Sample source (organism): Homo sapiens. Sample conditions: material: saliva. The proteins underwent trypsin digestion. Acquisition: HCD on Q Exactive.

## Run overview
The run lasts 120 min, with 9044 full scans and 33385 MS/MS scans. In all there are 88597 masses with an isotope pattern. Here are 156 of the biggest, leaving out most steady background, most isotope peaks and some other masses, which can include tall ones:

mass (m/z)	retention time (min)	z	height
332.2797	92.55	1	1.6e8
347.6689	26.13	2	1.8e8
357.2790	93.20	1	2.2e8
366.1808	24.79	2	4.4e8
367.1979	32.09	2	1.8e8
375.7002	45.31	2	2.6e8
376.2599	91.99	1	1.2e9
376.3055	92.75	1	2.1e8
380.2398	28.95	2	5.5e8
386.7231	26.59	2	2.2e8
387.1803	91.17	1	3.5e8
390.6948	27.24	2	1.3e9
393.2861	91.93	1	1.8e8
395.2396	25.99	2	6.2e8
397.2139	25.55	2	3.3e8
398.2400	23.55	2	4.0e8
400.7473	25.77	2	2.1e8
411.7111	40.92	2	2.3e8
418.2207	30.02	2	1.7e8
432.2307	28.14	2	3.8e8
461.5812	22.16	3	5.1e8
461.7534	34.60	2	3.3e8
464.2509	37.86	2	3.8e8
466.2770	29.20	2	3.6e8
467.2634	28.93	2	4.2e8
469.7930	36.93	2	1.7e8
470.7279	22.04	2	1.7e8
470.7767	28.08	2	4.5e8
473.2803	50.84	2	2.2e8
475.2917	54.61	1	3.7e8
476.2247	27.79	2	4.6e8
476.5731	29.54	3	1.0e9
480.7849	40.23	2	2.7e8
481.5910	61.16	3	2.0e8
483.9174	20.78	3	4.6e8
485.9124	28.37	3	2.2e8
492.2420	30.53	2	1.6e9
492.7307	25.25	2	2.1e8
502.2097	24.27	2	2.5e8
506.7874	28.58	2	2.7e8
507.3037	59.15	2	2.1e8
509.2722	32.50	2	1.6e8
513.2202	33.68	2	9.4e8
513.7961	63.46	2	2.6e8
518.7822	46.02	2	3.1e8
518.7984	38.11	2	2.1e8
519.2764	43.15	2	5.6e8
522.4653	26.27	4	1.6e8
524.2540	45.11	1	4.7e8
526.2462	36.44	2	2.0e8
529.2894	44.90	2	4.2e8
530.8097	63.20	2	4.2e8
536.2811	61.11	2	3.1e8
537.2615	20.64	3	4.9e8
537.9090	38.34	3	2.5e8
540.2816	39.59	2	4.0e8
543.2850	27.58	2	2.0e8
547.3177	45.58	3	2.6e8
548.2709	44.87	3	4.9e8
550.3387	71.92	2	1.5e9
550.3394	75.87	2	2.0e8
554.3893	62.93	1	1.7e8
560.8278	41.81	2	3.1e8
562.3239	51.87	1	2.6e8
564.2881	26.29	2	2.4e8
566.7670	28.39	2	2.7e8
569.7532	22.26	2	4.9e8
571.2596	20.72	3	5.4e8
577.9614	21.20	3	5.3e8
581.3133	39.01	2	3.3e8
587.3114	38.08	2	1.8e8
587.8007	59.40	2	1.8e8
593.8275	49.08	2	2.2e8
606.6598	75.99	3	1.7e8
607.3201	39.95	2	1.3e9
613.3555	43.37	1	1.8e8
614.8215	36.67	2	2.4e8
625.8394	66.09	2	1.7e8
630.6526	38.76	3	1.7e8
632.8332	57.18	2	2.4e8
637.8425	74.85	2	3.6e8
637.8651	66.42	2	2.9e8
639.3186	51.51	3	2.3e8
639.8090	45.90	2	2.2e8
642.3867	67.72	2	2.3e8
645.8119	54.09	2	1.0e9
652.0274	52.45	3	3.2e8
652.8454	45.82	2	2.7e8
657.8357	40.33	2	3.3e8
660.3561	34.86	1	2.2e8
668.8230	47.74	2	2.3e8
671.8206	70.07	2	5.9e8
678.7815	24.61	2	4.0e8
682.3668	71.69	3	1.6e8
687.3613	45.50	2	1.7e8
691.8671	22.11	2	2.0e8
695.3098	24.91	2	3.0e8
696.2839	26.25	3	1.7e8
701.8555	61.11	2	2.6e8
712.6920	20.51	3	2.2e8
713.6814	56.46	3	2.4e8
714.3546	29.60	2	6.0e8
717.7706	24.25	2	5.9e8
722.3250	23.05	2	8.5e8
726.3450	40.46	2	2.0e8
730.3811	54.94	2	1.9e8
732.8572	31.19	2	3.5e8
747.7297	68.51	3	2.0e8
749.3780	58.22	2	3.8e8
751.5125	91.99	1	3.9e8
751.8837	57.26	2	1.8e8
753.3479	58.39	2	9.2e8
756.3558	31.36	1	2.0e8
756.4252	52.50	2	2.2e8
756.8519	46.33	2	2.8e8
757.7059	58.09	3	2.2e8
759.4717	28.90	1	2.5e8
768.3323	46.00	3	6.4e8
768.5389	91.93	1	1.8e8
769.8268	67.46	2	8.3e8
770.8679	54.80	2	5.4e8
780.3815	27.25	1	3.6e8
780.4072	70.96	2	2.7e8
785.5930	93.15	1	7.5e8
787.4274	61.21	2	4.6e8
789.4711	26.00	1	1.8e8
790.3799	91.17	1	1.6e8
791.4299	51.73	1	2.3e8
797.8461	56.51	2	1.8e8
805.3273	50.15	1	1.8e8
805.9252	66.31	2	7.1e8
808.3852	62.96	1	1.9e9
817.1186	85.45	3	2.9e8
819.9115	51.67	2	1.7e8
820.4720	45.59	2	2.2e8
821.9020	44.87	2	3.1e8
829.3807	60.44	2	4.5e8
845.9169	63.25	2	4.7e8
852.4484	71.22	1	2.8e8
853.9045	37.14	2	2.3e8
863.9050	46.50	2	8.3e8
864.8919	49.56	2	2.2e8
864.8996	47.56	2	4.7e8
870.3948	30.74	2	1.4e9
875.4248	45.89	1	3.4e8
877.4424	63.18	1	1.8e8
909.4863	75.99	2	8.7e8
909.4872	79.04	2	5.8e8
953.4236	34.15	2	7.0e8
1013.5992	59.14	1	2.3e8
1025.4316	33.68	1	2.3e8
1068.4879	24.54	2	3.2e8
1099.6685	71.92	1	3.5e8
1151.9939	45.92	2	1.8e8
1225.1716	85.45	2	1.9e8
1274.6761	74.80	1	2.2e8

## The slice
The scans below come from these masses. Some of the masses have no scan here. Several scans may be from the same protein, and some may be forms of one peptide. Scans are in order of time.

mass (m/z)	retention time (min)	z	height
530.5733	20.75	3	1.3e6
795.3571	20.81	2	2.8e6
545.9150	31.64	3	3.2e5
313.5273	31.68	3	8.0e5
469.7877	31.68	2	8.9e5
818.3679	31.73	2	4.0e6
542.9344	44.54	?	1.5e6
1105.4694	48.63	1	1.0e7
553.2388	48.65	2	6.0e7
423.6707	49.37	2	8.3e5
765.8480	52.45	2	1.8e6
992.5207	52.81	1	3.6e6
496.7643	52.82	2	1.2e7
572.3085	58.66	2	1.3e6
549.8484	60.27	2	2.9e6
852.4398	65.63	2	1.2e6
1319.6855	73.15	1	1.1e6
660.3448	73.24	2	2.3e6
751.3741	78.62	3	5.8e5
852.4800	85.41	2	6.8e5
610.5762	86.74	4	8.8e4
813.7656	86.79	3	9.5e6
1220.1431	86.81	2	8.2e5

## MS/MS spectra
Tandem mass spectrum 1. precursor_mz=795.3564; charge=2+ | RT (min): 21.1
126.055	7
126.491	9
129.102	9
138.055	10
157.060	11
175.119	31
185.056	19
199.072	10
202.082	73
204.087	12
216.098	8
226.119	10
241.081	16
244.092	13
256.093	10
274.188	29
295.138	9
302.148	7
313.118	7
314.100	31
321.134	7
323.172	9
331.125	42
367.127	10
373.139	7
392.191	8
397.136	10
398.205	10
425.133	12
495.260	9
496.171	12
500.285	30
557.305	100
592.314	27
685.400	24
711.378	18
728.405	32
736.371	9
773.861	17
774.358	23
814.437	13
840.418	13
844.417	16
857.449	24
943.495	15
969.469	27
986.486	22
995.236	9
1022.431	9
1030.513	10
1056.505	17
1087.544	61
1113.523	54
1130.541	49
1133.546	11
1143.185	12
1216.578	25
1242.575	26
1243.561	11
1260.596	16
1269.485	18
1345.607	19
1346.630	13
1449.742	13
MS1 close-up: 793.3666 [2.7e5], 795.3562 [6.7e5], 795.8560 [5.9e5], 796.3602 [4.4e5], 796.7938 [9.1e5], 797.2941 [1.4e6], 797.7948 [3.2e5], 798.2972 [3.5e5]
Match: SNEEGSEEK(+43.01)GPEVR
How sure: 0.90
Protein: 14-3-3 protein sigma (SFN, P31947)
Assigned peaks:
126.055	7	unassigned
126.491	9	unassigned
129.102	9	unassigned
138.055	10	unassigned
157.060	11	unassigned
175.119	31	y1
185.056	19	b2-NH3
199.072	10	unassigned
202.082	73	b2
204.087	12	unassigned
216.098	8	internal NE-CO
226.119	10	unassigned
241.081	16	unassigned
244.092	13	internal NE
256.093	10	unassigned
274.188	29	y2
295.138	9	unassigned
302.148	7	unassigned
313.118	7	b3-H2O
314.100	31	b3-NH3
321.134	7	unassigned
323.172	9	unassigned
331.125	42	b3
367.127	10	unassigned
373.139	7	internal NEE
392.191	8	unassigned
397.136	10	unassigned
398.205	10	unassigned
425.133	12	unassigned
495.260	9	unassigned
496.171	12	unassigned
500.285	30	y4
557.305	100	y5
592.314	27	unassigned
685.400	24	unassigned
711.378	18	y6-NH3
728.405	32	y6
736.371	9	unassigned
773.861	17	unassigned
774.358	23	unassigned
814.437	13	unassigned
840.418	13	y7-NH3
844.417	16	unassigned
857.449	24	y7
943.495	15	unassigned
969.469	27	y8-NH3
986.486	22	y8
995.236	9	unassigned
1022.431	9	unassigned
1030.513	10	unassigned
1056.505	17	y9-NH3
1087.544	61	unassigned
1113.523	54	y10-NH3
1130.541	49	y10
1133.546	11	unassigned
1143.185	12	unassigned
1216.578	25	unassigned
1242.575	26	unassigned
1243.561	11	unassigned
1260.596	16	unassigned
1269.485	18	unassigned
1345.607	19	unassigned
1346.630	13	unassigned
1449.742	13	unassigned

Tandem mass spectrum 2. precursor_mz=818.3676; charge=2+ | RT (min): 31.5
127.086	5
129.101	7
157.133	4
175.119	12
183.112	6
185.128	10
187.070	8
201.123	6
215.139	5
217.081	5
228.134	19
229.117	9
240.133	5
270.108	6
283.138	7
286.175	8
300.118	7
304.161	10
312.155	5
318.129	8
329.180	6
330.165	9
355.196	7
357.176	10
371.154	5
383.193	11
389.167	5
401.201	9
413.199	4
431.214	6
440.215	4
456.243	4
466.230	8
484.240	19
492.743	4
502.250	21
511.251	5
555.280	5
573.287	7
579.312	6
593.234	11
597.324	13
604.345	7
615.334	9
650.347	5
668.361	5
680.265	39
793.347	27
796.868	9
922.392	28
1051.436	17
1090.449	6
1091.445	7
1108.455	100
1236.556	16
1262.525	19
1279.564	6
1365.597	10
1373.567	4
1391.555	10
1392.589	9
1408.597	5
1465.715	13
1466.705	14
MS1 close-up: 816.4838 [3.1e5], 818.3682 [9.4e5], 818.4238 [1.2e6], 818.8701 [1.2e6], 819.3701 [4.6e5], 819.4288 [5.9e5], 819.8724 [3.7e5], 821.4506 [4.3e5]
Match: GAVEK(+43.01)GEELSC(+57.02)EER
How sure: 0.90
Protein: 14-3-3 protein sigma (SFN, P31947)
Assigned peaks:
127.086	5	unassigned
129.101	7	unassigned
157.133	4	unassigned
175.119	12	y1
183.112	6	internal LS-H2O
185.128	10	unassigned
187.070	8	internal GE
201.123	6	internal LS
215.139	5	unassigned
217.081	5	unassigned
228.134	19	b3
229.117	9	internal VE
240.133	5	unassigned
270.108	6	unassigned
283.138	7	unassigned
286.175	8	unassigned
300.118	7	unassigned
304.161	10	y2
312.155	5	internal ELS-H2O
318.129	8	unassigned
329.180	6	a4
330.165	9	internal ELS
355.196	7	unassigned
357.176	10	b4
371.154	5	unassigned
383.193	11	unassigned
389.167	5	unassigned
401.201	9	unassigned
413.199	4	unassigned
431.214	6	unassigned
440.215	4	unassigned
456.243	4	unassigned
466.230	8	unassigned
484.240	19	unassigned
492.743	4	unassigned
502.250	21	unassigned
511.251	5	b5-NH3
555.280	5	unassigned
573.287	7	unassigned
579.312	6	unassigned
593.234	11	y4
597.324	13	unassigned
604.345	7	unassigned
615.334	9	unassigned
650.347	5	unassigned
668.361	5	unassigned
680.265	39	y5
793.347	27	y6
796.868	9	unassigned
922.392	28	y7
1051.436	17	y8
1090.449	6	y9-H2O
1091.445	7	y9-H2O 13C
1108.455	100	y9
1236.556	16	unassigned
1262.525	19	y10-NH3
1279.564	6	y10
1365.597	10	unassigned
1373.567	4	unassigned
1391.555	10	unassigned
1392.589	9	unassigned
1408.597	5	y11
1465.715	13	unassigned
1466.705	14	unassigned

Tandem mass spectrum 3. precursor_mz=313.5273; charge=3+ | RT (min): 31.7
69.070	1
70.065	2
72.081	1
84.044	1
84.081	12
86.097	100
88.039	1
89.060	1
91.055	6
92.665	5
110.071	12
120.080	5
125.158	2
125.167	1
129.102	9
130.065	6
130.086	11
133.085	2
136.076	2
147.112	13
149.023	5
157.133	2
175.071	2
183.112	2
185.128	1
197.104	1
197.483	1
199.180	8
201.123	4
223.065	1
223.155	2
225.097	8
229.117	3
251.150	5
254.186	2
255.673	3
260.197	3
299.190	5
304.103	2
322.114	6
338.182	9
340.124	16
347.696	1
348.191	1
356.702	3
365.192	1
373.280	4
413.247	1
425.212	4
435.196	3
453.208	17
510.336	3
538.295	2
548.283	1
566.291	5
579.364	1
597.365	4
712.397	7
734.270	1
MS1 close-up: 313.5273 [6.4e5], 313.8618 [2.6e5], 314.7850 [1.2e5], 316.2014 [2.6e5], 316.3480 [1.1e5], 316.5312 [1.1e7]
Match: LLDSHLIK
How sure: 0.99
Protein: 14-3-3 protein sigma (SFN, P31947)
Assigned peaks:
69.070	1	unassigned
70.065	2	unassigned
72.081	1	unassigned
84.044	1	unassigned
84.081	12	immonium K-NH3
86.097	100	immonium L/I
88.039	1	immonium D
89.060	1	unassigned
91.055	6	unassigned
92.665	5	unassigned
110.071	12	immonium H
120.080	5	unassigned
125.158	2	unassigned
125.167	1	unassigned
129.102	9	y1-H2O
130.065	6	unassigned
130.086	11	y1-NH3
133.085	2	unassigned
136.076	2	unassigned
147.112	13	y1
149.023	5	unassigned
157.133	2	unassigned
175.071	2	unassigned
183.112	2	unassigned
185.128	1	unassigned
197.104	1	internal SH-CO
197.483	1	unassigned
199.180	8	a2
201.123	4	internal LD-CO
223.065	1	unassigned
223.155	2	internal HL-CO
225.097	8	internal SH
229.117	3	internal LD
251.150	5	internal HL
254.186	2	unassigned
255.673	3	y4²⁺
260.197	3	y2
299.190	5	y5²⁺
304.103	2	unassigned
322.114	6	internal DSH-H2O
338.182	9	internal SHL
340.124	16	internal DSH
347.696	1	y6-H2O²⁺
348.191	1	y6-NH3²⁺
356.702	3	y6²⁺
365.192	1	unassigned
373.280	4	y3
413.247	1	y7²⁺
425.212	4	unassigned
435.196	3	unassigned
453.208	17	internal LDSH
510.336	3	y4
538.295	2	a5
548.283	1	b5-H2O
566.291	5	b5
579.364	1	y5-H2O
597.365	4	y5
712.397	7	y6
734.270	1	unassigned

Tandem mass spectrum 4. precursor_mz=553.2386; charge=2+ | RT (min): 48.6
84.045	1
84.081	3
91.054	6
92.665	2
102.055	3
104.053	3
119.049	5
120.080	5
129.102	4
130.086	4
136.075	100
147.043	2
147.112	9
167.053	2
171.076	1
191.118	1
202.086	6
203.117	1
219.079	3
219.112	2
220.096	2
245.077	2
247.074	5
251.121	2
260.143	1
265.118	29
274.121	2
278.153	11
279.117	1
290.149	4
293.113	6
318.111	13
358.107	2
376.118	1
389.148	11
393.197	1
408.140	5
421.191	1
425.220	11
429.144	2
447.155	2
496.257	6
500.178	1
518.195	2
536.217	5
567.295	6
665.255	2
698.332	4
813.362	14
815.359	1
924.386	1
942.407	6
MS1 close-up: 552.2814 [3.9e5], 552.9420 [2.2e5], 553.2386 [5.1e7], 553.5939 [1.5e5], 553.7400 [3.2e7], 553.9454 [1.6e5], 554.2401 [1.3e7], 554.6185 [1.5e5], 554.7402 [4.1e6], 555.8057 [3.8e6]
Match: YEDMAAFMK
How sure: 0.99
Protein: 14-3-3 protein sigma (SFN, P31947)
Assigned peaks:
84.045	1	immonium E-H2O
84.081	3	immonium K-NH3
91.054	6	unassigned
92.665	2	unassigned
102.055	3	immonium E
104.053	3	immonium M
119.049	5	unassigned
120.080	5	immonium F
129.102	4	y1-H2O
130.086	4	y1-NH3
136.075	100	immonium Y
147.043	2	unassigned
147.112	9	y1
167.053	2	unassigned
171.076	1	unassigned
191.118	1	internal AF-CO
202.086	6	unassigned
203.117	1	unassigned
219.079	3	internal DM-CO
219.112	2	internal AF
220.096	2	unassigned
245.077	2	internal ED
247.074	5	internal DM
251.121	2	internal FM-CO
260.143	1	y2-H2O
265.118	29	a2
274.121	2	internal MAA
278.153	11	y2
279.117	1	internal FM
290.149	4	internal AAF
293.113	6	b2
318.111	13	internal DMA
358.107	2	internal EDM-H2O
376.118	1	internal EDM
389.148	11	internal DMAA
393.197	1	unassigned
408.140	5	b3
421.191	1	internal MAAF
425.220	11	y3
429.144	2	unassigned
447.155	2	internal EDMA
496.257	6	y4
500.178	1	unassigned
518.195	2	unassigned
536.217	5	unassigned
567.295	6	y5
665.255	2	unassigned
698.332	4	y6
813.362	14	y7
815.359	1	unassigned
924.386	1	y8-H2O
942.407	6	y8

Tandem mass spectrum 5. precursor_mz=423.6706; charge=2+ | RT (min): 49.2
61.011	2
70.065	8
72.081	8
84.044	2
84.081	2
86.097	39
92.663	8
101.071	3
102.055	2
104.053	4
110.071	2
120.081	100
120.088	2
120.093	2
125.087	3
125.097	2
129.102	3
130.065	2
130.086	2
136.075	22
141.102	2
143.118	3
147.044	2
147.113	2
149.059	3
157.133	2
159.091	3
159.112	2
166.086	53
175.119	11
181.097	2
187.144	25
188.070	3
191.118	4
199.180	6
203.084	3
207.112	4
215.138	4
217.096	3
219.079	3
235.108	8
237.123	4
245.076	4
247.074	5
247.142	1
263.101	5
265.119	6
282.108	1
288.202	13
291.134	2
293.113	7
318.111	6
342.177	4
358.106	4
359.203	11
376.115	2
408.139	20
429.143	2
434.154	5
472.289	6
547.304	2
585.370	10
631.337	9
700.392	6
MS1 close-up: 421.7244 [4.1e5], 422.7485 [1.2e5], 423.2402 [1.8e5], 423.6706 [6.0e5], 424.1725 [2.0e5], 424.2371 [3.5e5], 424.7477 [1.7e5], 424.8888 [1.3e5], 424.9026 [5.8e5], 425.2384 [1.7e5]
Against scan 4, this peptide measures about 259.14 Da lighter. Shared peaks include scan 4's b2 and b3. Shifted by that mass: that scan's y3 to 166.086 (y1 here), y4 to 237.123 (y2 here).
Match: YEDMAAF
How sure: 0.70
Protein: 14-3-3 protein sigma (SFN, P31947), if the peptide is right
Assigned peaks:
61.011	2	unassigned
70.065	8	unassigned
72.081	8	unassigned
84.044	2	immonium E-H2O
84.081	2	unassigned
86.097	39	unassigned
92.663	8	unassigned
101.071	3	unassigned
102.055	2	immonium E
104.053	4	immonium M
110.071	2	unassigned
120.081	100	immonium F
120.088	2	unassigned
120.093	2	unassigned
125.087	3	unassigned
125.097	2	unassigned
129.102	3	unassigned
130.065	2	unassigned
130.086	2	unassigned
136.075	22	immonium Y
141.102	2	unassigned
143.118	3	unassigned
147.044	2	unassigned
147.113	2	unassigned
149.059	3	unassigned
157.133	2	unassigned
159.091	3	unassigned
159.112	2	unassigned
166.086	53	y1
175.119	11	unassigned
181.097	2	unassigned
187.144	25	unassigned
188.070	3	unassigned
191.118	4	unassigned
199.180	6	unassigned
203.084	3	internal MA
207.112	4	unassigned
215.138	4	unassigned
217.096	3	unassigned
219.079	3	internal DM-CO
235.108	8	unassigned
237.123	4	y2
245.076	4	internal ED
247.074	5	internal DM
247.142	1	unassigned
263.101	5	unassigned
265.119	6	a2
282.108	1	unassigned
288.202	13	unassigned
291.134	2	unassigned
293.113	7	b2
318.111	6	internal DMA
342.177	4	unassigned
358.106	4	internal EDM-H2O
359.203	11	unassigned
376.115	2	internal EDM
408.139	20	b3
429.143	2	unassigned
434.154	5	unassigned
472.289	6	unassigned
547.304	2	unassigned
585.370	10	unassigned
631.337	9	unassigned
700.392	6	unassigned

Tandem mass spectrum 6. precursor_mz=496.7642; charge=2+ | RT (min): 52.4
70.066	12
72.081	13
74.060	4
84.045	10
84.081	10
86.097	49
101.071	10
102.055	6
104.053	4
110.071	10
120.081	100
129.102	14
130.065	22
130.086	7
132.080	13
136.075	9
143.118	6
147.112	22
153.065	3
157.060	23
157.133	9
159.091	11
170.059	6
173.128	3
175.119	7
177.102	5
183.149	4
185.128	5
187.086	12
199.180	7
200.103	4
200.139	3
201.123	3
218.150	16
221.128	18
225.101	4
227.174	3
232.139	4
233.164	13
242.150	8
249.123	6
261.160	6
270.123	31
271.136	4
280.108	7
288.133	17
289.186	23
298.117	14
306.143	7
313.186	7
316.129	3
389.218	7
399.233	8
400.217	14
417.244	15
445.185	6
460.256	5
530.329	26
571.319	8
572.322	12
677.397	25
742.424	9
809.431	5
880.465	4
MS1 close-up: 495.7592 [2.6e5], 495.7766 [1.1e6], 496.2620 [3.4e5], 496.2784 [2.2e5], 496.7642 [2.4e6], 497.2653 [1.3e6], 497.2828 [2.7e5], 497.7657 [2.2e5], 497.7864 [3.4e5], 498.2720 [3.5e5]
Match: EWFLQAAK
How sure: 0.99
Protein: Glucose-6-phosphate isomerase (GPI, P06744)
Assigned peaks:
70.066	12	unassigned
72.081	13	unassigned
74.060	4	unassigned
84.045	10	immonium E-H2O
84.081	10	immonium K-NH3
86.097	49	immonium L/I
101.071	10	immonium Q
102.055	6	a1
104.053	4	unassigned
110.071	10	unassigned
120.081	100	immonium F
129.102	14	y1-H2O
130.065	22	unassigned
130.086	7	y1-NH3
132.080	13	unassigned
136.075	9	unassigned
143.118	6	unassigned
147.112	22	y1
153.065	3	unassigned
157.060	23	unassigned
157.133	9	unassigned
159.091	11	immonium W
170.059	6	unassigned
173.128	3	unassigned
175.119	7	unassigned
177.102	5	unassigned
183.149	4	unassigned
185.128	5	unassigned
187.086	12	unassigned
199.180	7	unassigned
200.103	4	internal QA
200.139	3	y2-H2O
201.123	3	y2-NH3
218.150	16	y2
221.128	18	unassigned
225.101	4	unassigned
227.174	3	unassigned
232.139	4	unassigned
233.164	13	internal FL-CO
242.150	8	internal LQ
249.123	6	unassigned
261.160	6	internal FL
270.123	31	unassigned
271.136	4	unassigned
280.108	7	unassigned
288.133	17	a2
289.186	23	y3
298.117	14	b2-H2O
306.143	7	unassigned
313.186	7	internal LQA
316.129	3	b2
389.218	7	internal FLQ
399.233	8	y4-H2O
400.217	14	y4-NH3
417.244	15	y4
445.185	6	b3-H2O
460.256	5	internal FLQA
530.329	26	y5
571.319	8	unassigned
572.322	12	unassigned
677.397	25	y6
742.424	9	unassigned
809.431	5	unassigned
880.465	4	unassigned

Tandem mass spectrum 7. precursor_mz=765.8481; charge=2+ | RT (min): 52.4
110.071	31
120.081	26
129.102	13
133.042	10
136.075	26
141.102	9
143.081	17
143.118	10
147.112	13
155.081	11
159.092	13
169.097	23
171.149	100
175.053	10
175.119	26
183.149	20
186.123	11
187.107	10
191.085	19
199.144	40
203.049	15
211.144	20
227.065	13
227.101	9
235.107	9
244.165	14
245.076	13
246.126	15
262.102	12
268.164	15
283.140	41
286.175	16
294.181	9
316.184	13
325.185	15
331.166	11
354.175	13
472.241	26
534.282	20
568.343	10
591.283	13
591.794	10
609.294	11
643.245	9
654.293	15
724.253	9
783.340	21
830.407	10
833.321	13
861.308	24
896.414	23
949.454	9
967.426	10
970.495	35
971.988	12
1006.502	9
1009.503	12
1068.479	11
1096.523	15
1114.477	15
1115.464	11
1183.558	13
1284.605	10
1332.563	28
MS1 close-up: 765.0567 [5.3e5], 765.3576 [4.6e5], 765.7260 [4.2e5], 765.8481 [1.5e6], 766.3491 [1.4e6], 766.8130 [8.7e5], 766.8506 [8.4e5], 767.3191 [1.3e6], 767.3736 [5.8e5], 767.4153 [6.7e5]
Match: VVSMDENFHPLNE
How sure: 0.99
Protein: Alpha-2-macroglobulin (A2M, P01023)
Assigned peaks:
110.071	31	immonium H
120.081	26	immonium F
129.102	13	unassigned
133.042	10	unassigned
136.075	26	unassigned
141.102	9	unassigned
143.081	17	unassigned
143.118	10	unassigned
147.112	13	unassigned
155.081	11	unassigned
159.092	13	unassigned
169.097	23	unassigned
171.149	100	a2
175.053	10	unassigned
175.119	26	unassigned
183.149	20	unassigned
186.123	11	unassigned
187.107	10	unassigned
191.085	19	unassigned
199.144	40	b2
203.049	15	unassigned
211.144	20	unassigned
227.065	13	unassigned
227.101	9	unassigned
235.107	9	unassigned
244.165	14	unassigned
245.076	13	y2-NH3
246.126	15	unassigned
262.102	12	y2
268.164	15	b3-H2O
283.140	41	unassigned
286.175	16	b3
294.181	9	unassigned
316.184	13	unassigned
325.185	15	internal PLN
331.166	11	unassigned
354.175	13	unassigned
472.241	26	y4
534.282	20	unassigned
568.343	10	unassigned
591.283	13	y5-H2O
591.794	10	unassigned
609.294	11	y5
643.245	9	unassigned
654.293	15	unassigned
724.253	9	unassigned
783.340	21	unassigned
830.407	10	unassigned
833.321	13	unassigned
861.308	24	unassigned
896.414	23	unassigned
949.454	9	unassigned
967.426	10	unassigned
970.495	35	unassigned
971.988	12	unassigned
1006.502	9	unassigned
1009.503	12	unassigned
1068.479	11	unassigned
1096.523	15	unassigned
1114.477	15	y9
1115.464	11	unassigned
1183.558	13	unassigned
1284.605	10	unassigned
1332.563	28	y11

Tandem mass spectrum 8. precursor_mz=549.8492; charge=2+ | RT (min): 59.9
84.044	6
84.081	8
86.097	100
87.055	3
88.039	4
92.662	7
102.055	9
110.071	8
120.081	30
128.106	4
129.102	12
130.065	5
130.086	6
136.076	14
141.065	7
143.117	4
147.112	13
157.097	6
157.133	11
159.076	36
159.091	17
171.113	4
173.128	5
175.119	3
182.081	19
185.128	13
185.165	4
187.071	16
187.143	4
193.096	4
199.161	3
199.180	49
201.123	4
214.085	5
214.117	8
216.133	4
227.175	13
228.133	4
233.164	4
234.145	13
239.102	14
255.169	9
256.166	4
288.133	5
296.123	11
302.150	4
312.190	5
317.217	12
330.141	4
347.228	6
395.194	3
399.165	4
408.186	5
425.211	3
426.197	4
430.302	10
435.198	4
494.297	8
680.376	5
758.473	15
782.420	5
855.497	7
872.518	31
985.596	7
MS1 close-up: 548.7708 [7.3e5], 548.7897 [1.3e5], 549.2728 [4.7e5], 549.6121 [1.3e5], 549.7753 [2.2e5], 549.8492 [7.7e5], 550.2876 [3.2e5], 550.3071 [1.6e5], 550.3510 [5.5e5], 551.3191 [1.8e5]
Match: ILNGGTLLGLK
How sure: 0.99
Protein: Alpha-2-macroglobulin (A2M, P01023)
Assigned peaks:
84.044	6	unassigned
84.081	8	immonium K-NH3
86.097	100	immonium L/I
87.055	3	immonium N
88.039	4	unassigned
92.662	7	unassigned
102.055	9	unassigned
110.071	8	unassigned
120.081	30	unassigned
128.106	4	unassigned
129.102	12	y1-H2O
130.065	5	unassigned
130.086	6	y1-NH3
136.076	14	unassigned
141.065	7	unassigned
143.117	4	unassigned
147.112	13	y1
157.097	6	unassigned
157.133	11	unassigned
159.076	36	unassigned
159.091	17	unassigned
171.113	4	unassigned
173.128	5	unassigned
175.119	3	unassigned
182.081	19	unassigned
185.128	13	unassigned
185.165	4	unassigned
187.071	16	unassigned
187.143	4	unassigned
193.096	4	unassigned
199.161	3	unassigned
199.180	49	a2
201.123	4	unassigned
214.085	5	unassigned
214.117	8	unassigned
216.133	4	unassigned
227.175	13	b2
228.133	4	unassigned
233.164	4	unassigned
234.145	13	unassigned
239.102	14	unassigned
255.169	9	unassigned
256.166	4	unassigned
288.133	5	unassigned
296.123	11	unassigned
302.150	4	unassigned
312.190	5	unassigned
317.217	12	y3
330.141	4	internal NGGT
347.228	6	unassigned
395.194	3	unassigned
399.165	4	unassigned
408.186	5	unassigned
425.211	3	unassigned
426.197	4	unassigned
430.302	10	y4
435.198	4	unassigned
494.297	8	unassigned
680.376	5	unassigned
758.473	15	y8
782.420	5	unassigned
855.497	7	y9-NH3
872.518	31	y9
985.596	7	y10

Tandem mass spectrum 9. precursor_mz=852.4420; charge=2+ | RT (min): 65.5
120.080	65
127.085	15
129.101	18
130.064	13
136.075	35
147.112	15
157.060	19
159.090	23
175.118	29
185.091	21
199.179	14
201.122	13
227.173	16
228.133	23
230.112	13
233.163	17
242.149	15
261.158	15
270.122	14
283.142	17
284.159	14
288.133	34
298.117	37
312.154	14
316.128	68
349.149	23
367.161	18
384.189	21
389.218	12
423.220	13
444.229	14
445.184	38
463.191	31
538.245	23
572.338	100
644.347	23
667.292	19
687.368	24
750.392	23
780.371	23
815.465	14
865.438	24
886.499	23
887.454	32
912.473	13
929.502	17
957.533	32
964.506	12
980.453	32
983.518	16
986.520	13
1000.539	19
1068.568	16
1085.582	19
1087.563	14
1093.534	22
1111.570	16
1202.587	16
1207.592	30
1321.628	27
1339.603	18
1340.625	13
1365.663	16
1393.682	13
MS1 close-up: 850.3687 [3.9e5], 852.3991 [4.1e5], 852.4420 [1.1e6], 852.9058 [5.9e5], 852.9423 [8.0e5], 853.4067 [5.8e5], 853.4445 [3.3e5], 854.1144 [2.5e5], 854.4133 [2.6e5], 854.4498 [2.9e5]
Match: not identified

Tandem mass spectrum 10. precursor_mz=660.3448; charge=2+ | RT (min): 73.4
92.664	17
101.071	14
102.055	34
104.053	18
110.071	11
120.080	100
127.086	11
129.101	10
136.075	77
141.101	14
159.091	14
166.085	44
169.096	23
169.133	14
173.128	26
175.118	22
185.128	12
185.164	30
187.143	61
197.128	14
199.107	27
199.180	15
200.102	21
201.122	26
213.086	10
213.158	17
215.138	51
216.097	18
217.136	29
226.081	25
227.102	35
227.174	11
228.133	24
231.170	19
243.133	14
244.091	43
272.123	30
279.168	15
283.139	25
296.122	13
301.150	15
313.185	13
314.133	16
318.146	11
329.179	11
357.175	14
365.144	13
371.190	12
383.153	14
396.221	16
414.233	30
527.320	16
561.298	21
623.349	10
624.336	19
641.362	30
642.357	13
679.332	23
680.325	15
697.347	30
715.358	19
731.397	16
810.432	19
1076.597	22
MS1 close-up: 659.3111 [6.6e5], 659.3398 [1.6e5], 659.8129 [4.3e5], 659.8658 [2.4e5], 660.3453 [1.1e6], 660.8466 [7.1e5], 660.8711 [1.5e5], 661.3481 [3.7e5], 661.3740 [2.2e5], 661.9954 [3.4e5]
Match: TLAQLNPESSLF
How sure: 0.99
Protein: Glucose-6-phosphate isomerase (GPI, P06744)
Assigned peaks:
92.664	17	unassigned
101.071	14	immonium Q
102.055	34	immonium E
104.053	18	unassigned
110.071	11	unassigned
120.080	100	immonium F
127.086	11	unassigned
129.101	10	unassigned
136.075	77	unassigned
141.101	14	unassigned
159.091	14	unassigned
166.085	44	y1
169.096	23	unassigned
169.133	14	unassigned
173.128	26	unassigned
175.118	22	unassigned
185.128	12	unassigned
185.164	30	unassigned
187.143	61	a2
197.128	14	b2-H2O
199.107	27	unassigned
199.180	15	unassigned
200.102	21	unassigned
201.122	26	unassigned
213.086	10	unassigned
213.158	17	unassigned
215.138	51	b2
216.097	18	unassigned
217.136	29	unassigned
226.081	25	unassigned
227.102	35	unassigned
227.174	11	unassigned
228.133	24	unassigned
231.170	19	unassigned
243.133	14	unassigned
244.091	43	unassigned
272.123	30	unassigned
279.168	15	y2
283.139	25	unassigned
296.122	13	internal PES-H2O
301.150	15	unassigned
313.185	13	internal LAQ
314.133	16	internal PES
318.146	11	unassigned
329.179	11	unassigned
357.175	14	unassigned
365.144	13	unassigned
371.190	12	unassigned
383.153	14	unassigned
396.221	16	b4-H2O
414.233	30	b4
527.320	16	b5
561.298	21	unassigned
623.349	10	b6-H2O
624.336	19	b6-NH3
641.362	30	b6
642.357	13	unassigned
679.332	23	y6
680.325	15	unassigned
697.347	30	unassigned
715.358	19	unassigned
731.397	16	unassigned
810.432	19	unassigned
1076.597	22	unassigned

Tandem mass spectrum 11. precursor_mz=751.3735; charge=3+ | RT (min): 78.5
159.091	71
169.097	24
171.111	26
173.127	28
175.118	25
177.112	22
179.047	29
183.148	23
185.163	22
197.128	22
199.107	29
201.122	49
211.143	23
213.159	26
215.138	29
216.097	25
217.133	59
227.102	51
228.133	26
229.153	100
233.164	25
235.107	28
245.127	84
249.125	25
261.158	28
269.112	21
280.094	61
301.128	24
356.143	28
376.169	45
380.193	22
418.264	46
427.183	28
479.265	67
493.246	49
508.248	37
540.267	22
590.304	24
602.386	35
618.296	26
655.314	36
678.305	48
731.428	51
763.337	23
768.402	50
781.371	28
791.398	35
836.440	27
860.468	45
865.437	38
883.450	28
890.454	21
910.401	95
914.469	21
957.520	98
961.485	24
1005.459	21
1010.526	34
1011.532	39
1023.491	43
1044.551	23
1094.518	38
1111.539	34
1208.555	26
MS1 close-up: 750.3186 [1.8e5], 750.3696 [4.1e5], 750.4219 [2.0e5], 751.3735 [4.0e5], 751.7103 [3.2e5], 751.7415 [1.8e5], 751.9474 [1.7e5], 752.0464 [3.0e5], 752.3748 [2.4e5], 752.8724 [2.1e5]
Match: FSVFHYEIANSPEEAISLAK
How sure: 0.90
Protein: 14-3-3 protein sigma (SFN, P31947)
Assigned peaks:
159.091	71	unassigned
169.097	24	unassigned
171.111	26	unassigned
173.127	28	unassigned
175.118	25	unassigned
177.112	22	unassigned
179.047	29	unassigned
183.148	23	unassigned
185.163	22	unassigned
197.128	22	unassigned
199.107	29	unassigned
201.122	49	y2-NH3
211.143	23	unassigned
213.159	26	unassigned
215.138	29	unassigned
216.097	25	unassigned
217.133	59	unassigned
227.102	51	unassigned
228.133	26	unassigned
229.153	100	unassigned
233.164	25	unassigned
235.107	28	b2
245.127	84	unassigned
249.125	25	unassigned
261.158	28	unassigned
269.112	21	unassigned
280.094	61	unassigned
301.128	24	unassigned
356.143	28	internal PEE
376.169	45	unassigned
380.193	22	unassigned
418.264	46	y4
427.183	28	internal PEEA
479.265	67	y9²⁺
493.246	49	unassigned
508.248	37	unassigned
540.267	22	internal PEEAI
590.304	24	a5
602.386	35	y6
618.296	26	b5
655.314	36	unassigned
678.305	48	unassigned
731.428	51	y7
763.337	23	unassigned
768.402	50	unassigned
781.371	28	b6
791.398	35	unassigned
836.440	27	unassigned
860.468	45	y8
865.437	38	unassigned
883.450	28	unassigned
890.454	21	unassigned
910.401	95	b7
914.469	21	unassigned
957.520	98	y9
961.485	24	unassigned
1005.459	21	unassigned
1010.526	34	unassigned
1011.532	39	unassigned
1023.491	43	b8
1044.551	23	y10
1094.518	38	b9
1111.539	34	unassigned
1208.555	26	b10

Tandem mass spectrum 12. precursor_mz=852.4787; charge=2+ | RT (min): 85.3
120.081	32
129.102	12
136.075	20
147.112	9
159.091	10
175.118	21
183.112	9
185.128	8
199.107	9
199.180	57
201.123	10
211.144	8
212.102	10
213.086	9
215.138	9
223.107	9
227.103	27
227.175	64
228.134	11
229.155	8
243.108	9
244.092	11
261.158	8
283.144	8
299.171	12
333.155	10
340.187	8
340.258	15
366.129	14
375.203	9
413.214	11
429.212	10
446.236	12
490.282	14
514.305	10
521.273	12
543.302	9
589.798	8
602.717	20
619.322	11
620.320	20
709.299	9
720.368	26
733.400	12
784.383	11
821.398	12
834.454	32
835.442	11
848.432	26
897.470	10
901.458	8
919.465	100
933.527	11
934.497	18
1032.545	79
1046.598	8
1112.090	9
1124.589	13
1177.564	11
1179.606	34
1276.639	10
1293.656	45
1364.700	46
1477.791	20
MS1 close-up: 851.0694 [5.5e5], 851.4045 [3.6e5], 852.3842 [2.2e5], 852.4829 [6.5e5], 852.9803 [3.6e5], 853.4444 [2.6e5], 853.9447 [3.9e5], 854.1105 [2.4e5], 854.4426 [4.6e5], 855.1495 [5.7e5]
Match: ILLANFLAQTEALMR
How sure: 0.99
Protein: Glucose-6-phosphate isomerase (GPI, P06744)
Assigned peaks:
120.081	32	immonium F
129.102	12	unassigned
136.075	20	unassigned
147.112	9	unassigned
159.091	10	unassigned
175.118	21	y1
183.112	9	unassigned
185.128	8	internal LA
199.107	9	unassigned
199.180	57	a2
201.123	10	unassigned
211.144	8	unassigned
212.102	10	unassigned
213.086	9	unassigned
215.138	9	unassigned
223.107	9	unassigned
227.103	27	unassigned
227.175	64	b2
228.134	11	unassigned
229.155	8	unassigned
243.108	9	unassigned
244.092	11	unassigned
261.158	8	internal FL
283.144	8	unassigned
299.171	12	internal LAN
333.155	10	internal ANF
340.187	8	unassigned
340.258	15	b3
366.129	14	unassigned
375.203	9	internal NFL
413.214	11	unassigned
429.212	10	unassigned
446.236	12	internal LANF
490.282	14	y4
514.305	10	unassigned
521.273	12	unassigned
543.302	9	unassigned
589.798	8	unassigned
602.717	20	unassigned
619.322	11	y5
620.320	20	unassigned
709.299	9	unassigned
720.368	26	y6
733.400	12	unassigned
784.383	11	unassigned
821.398	12	unassigned
834.454	32	unassigned
835.442	11	unassigned
848.432	26	y7
897.470	10	unassigned
901.458	8	y8-H2O
919.465	100	y8
933.527	11	unassigned
934.497	18	unassigned
1032.545	79	y9
1046.598	8	unassigned
1112.090	9	unassigned
1124.589	13	unassigned
1177.564	11	unassigned
1179.606	34	y10
1276.639	10	y11-NH3
1293.656	45	y11
1364.700	46	y12
1477.791	20	y13

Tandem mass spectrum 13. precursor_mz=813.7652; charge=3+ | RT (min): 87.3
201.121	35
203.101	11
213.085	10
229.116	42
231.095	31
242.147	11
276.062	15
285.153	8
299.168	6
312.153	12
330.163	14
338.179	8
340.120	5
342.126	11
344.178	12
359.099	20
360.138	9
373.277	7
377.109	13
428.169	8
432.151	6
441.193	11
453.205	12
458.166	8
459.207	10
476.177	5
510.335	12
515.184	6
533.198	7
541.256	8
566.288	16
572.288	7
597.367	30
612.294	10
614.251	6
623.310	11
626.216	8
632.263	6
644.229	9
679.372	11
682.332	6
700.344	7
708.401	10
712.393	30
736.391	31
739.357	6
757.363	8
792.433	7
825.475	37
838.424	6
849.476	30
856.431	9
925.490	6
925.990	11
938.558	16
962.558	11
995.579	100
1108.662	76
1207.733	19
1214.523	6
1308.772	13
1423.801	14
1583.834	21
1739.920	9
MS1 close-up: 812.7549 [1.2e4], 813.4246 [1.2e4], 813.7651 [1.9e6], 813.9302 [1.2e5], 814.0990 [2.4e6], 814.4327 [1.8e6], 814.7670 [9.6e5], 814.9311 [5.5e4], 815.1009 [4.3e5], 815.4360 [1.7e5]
Against scan 3, the neutral mass is about 1500.71 Da heavier. The peaks in common include scan 3's y3, y4, y5 and y6.
Match: VETELQGVC(+57.02)DTVLGLLDSHLIK
How sure: 0.99
Protein: 14-3-3 protein sigma (SFN, P31947)
Assigned peaks:
201.121	35	a2
203.101	11	internal ET-CO
213.085	10	internal ET-H2O
229.116	42	b2
231.095	31	internal ET
242.147	11	internal LQ
276.062	15	internal C(+57.02)D
285.153	8	internal QGV
299.168	6	internal LQG
312.153	12	b3-H2O
330.163	14	b3
338.179	8	internal SHL
340.120	5	internal DSH
342.126	11	internal ETE-H2O
344.178	12	internal TEL
359.099	20	internal C(+57.02)DT-H2O
360.138	9	internal ETE
373.277	7	y3
377.109	13	internal C(+57.02)DT
428.169	8	unassigned
432.151	6	internal GVC(+57.02)D
441.193	11	b4-H2O
453.205	12	internal LDSH
458.166	8	unassigned
459.207	10	b4
476.177	5	internal VC(+57.02)DT
510.335	12	y4
515.184	6	unassigned
533.198	7	unassigned
541.256	8	unassigned
566.288	16	unassigned
572.288	7	b5
597.367	30	y5
612.294	10	unassigned
614.251	6	unassigned
623.310	11	unassigned
626.216	8	unassigned
632.263	6	unassigned
644.229	9	unassigned
679.372	11	unassigned
682.332	6	b6-H2O
700.344	7	b6
708.401	10	unassigned
712.393	30	y6
736.391	31	unassigned
739.357	6	b7-H2O
757.363	8	b7
792.433	7	unassigned
825.475	37	y7
838.424	6	b8-H2O
849.476	30	unassigned
856.431	9	b8
925.490	6	y17-H2O²⁺
925.990	11	y17-H2O²⁺ 13C
938.558	16	y8
962.558	11	unassigned
995.579	100	y9
1108.662	76	y10
1207.733	19	y11
1214.523	6	b11-H2O
1308.772	13	y12
1423.801	14	y13
1583.834	21	y14
1739.920	9	y16

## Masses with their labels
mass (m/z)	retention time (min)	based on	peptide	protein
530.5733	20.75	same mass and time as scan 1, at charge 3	SNEEGSEEK(+43.01)GPEVR	SFN
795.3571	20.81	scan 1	SNEEGSEEK(+43.01)GPEVR	SFN
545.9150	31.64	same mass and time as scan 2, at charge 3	GAVEK(+43.01)GEELSC(+57.02)EER	SFN
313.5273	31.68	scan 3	LLDSHLIK	SFN
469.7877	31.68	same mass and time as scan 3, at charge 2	LLDSHLIK	SFN
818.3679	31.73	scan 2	GAVEK(+43.01)GEELSC(+57.02)EER	SFN
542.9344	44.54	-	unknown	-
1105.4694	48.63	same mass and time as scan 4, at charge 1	YEDMAAFMK	SFN
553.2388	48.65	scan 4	YEDMAAFMK	SFN
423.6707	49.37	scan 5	YEDMAAF (uncertain)	SFN, if the peptide is right
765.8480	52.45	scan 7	VVSMDENFHPLNE	A2M
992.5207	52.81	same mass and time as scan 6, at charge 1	EWFLQAAK	GPI
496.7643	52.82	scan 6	EWFLQAAK	GPI
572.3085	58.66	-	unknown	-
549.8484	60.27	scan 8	ILNGGTLLGLK	A2M
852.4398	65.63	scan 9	unknown	-
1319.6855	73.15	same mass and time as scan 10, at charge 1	TLAQLNPESSLF	GPI
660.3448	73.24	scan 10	TLAQLNPESSLF	GPI
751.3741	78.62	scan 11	FSVFHYEIANSPEEAISLAK	SFN
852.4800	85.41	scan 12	ILLANFLAQTEALMR	GPI
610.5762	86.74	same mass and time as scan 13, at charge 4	VETELQGVC(+57.02)DTVLGLLDSHLIK	SFN
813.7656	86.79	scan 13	VETELQGVC(+57.02)DTVLGLLDSHLIK	SFN
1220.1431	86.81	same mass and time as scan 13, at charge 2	VETELQGVC(+57.02)DTVLGLLDSHLIK	SFN

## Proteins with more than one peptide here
- Scans 1, 2, 3, 4, 11 and 13: 6 peptides of 14-3-3 protein sigma (SFN, P31947). These scans cover residues 19-41, 69-82, 88-109 and 176-195 of its 248 residues. Scan 5 may belong here too.
- Scans 6, 10 and 12: 3 peptides of Glucose-6-phosphate isomerase (GPI, P06744). These scans cover residues 195-206, 227-234 and 424-438 of its 558 residues.
- Scans 7 and 8: 2 peptides of Alpha-2-macroglobulin (A2M, P01023). These scans cover residues 148-160 and 481-491 of its 1474 residues.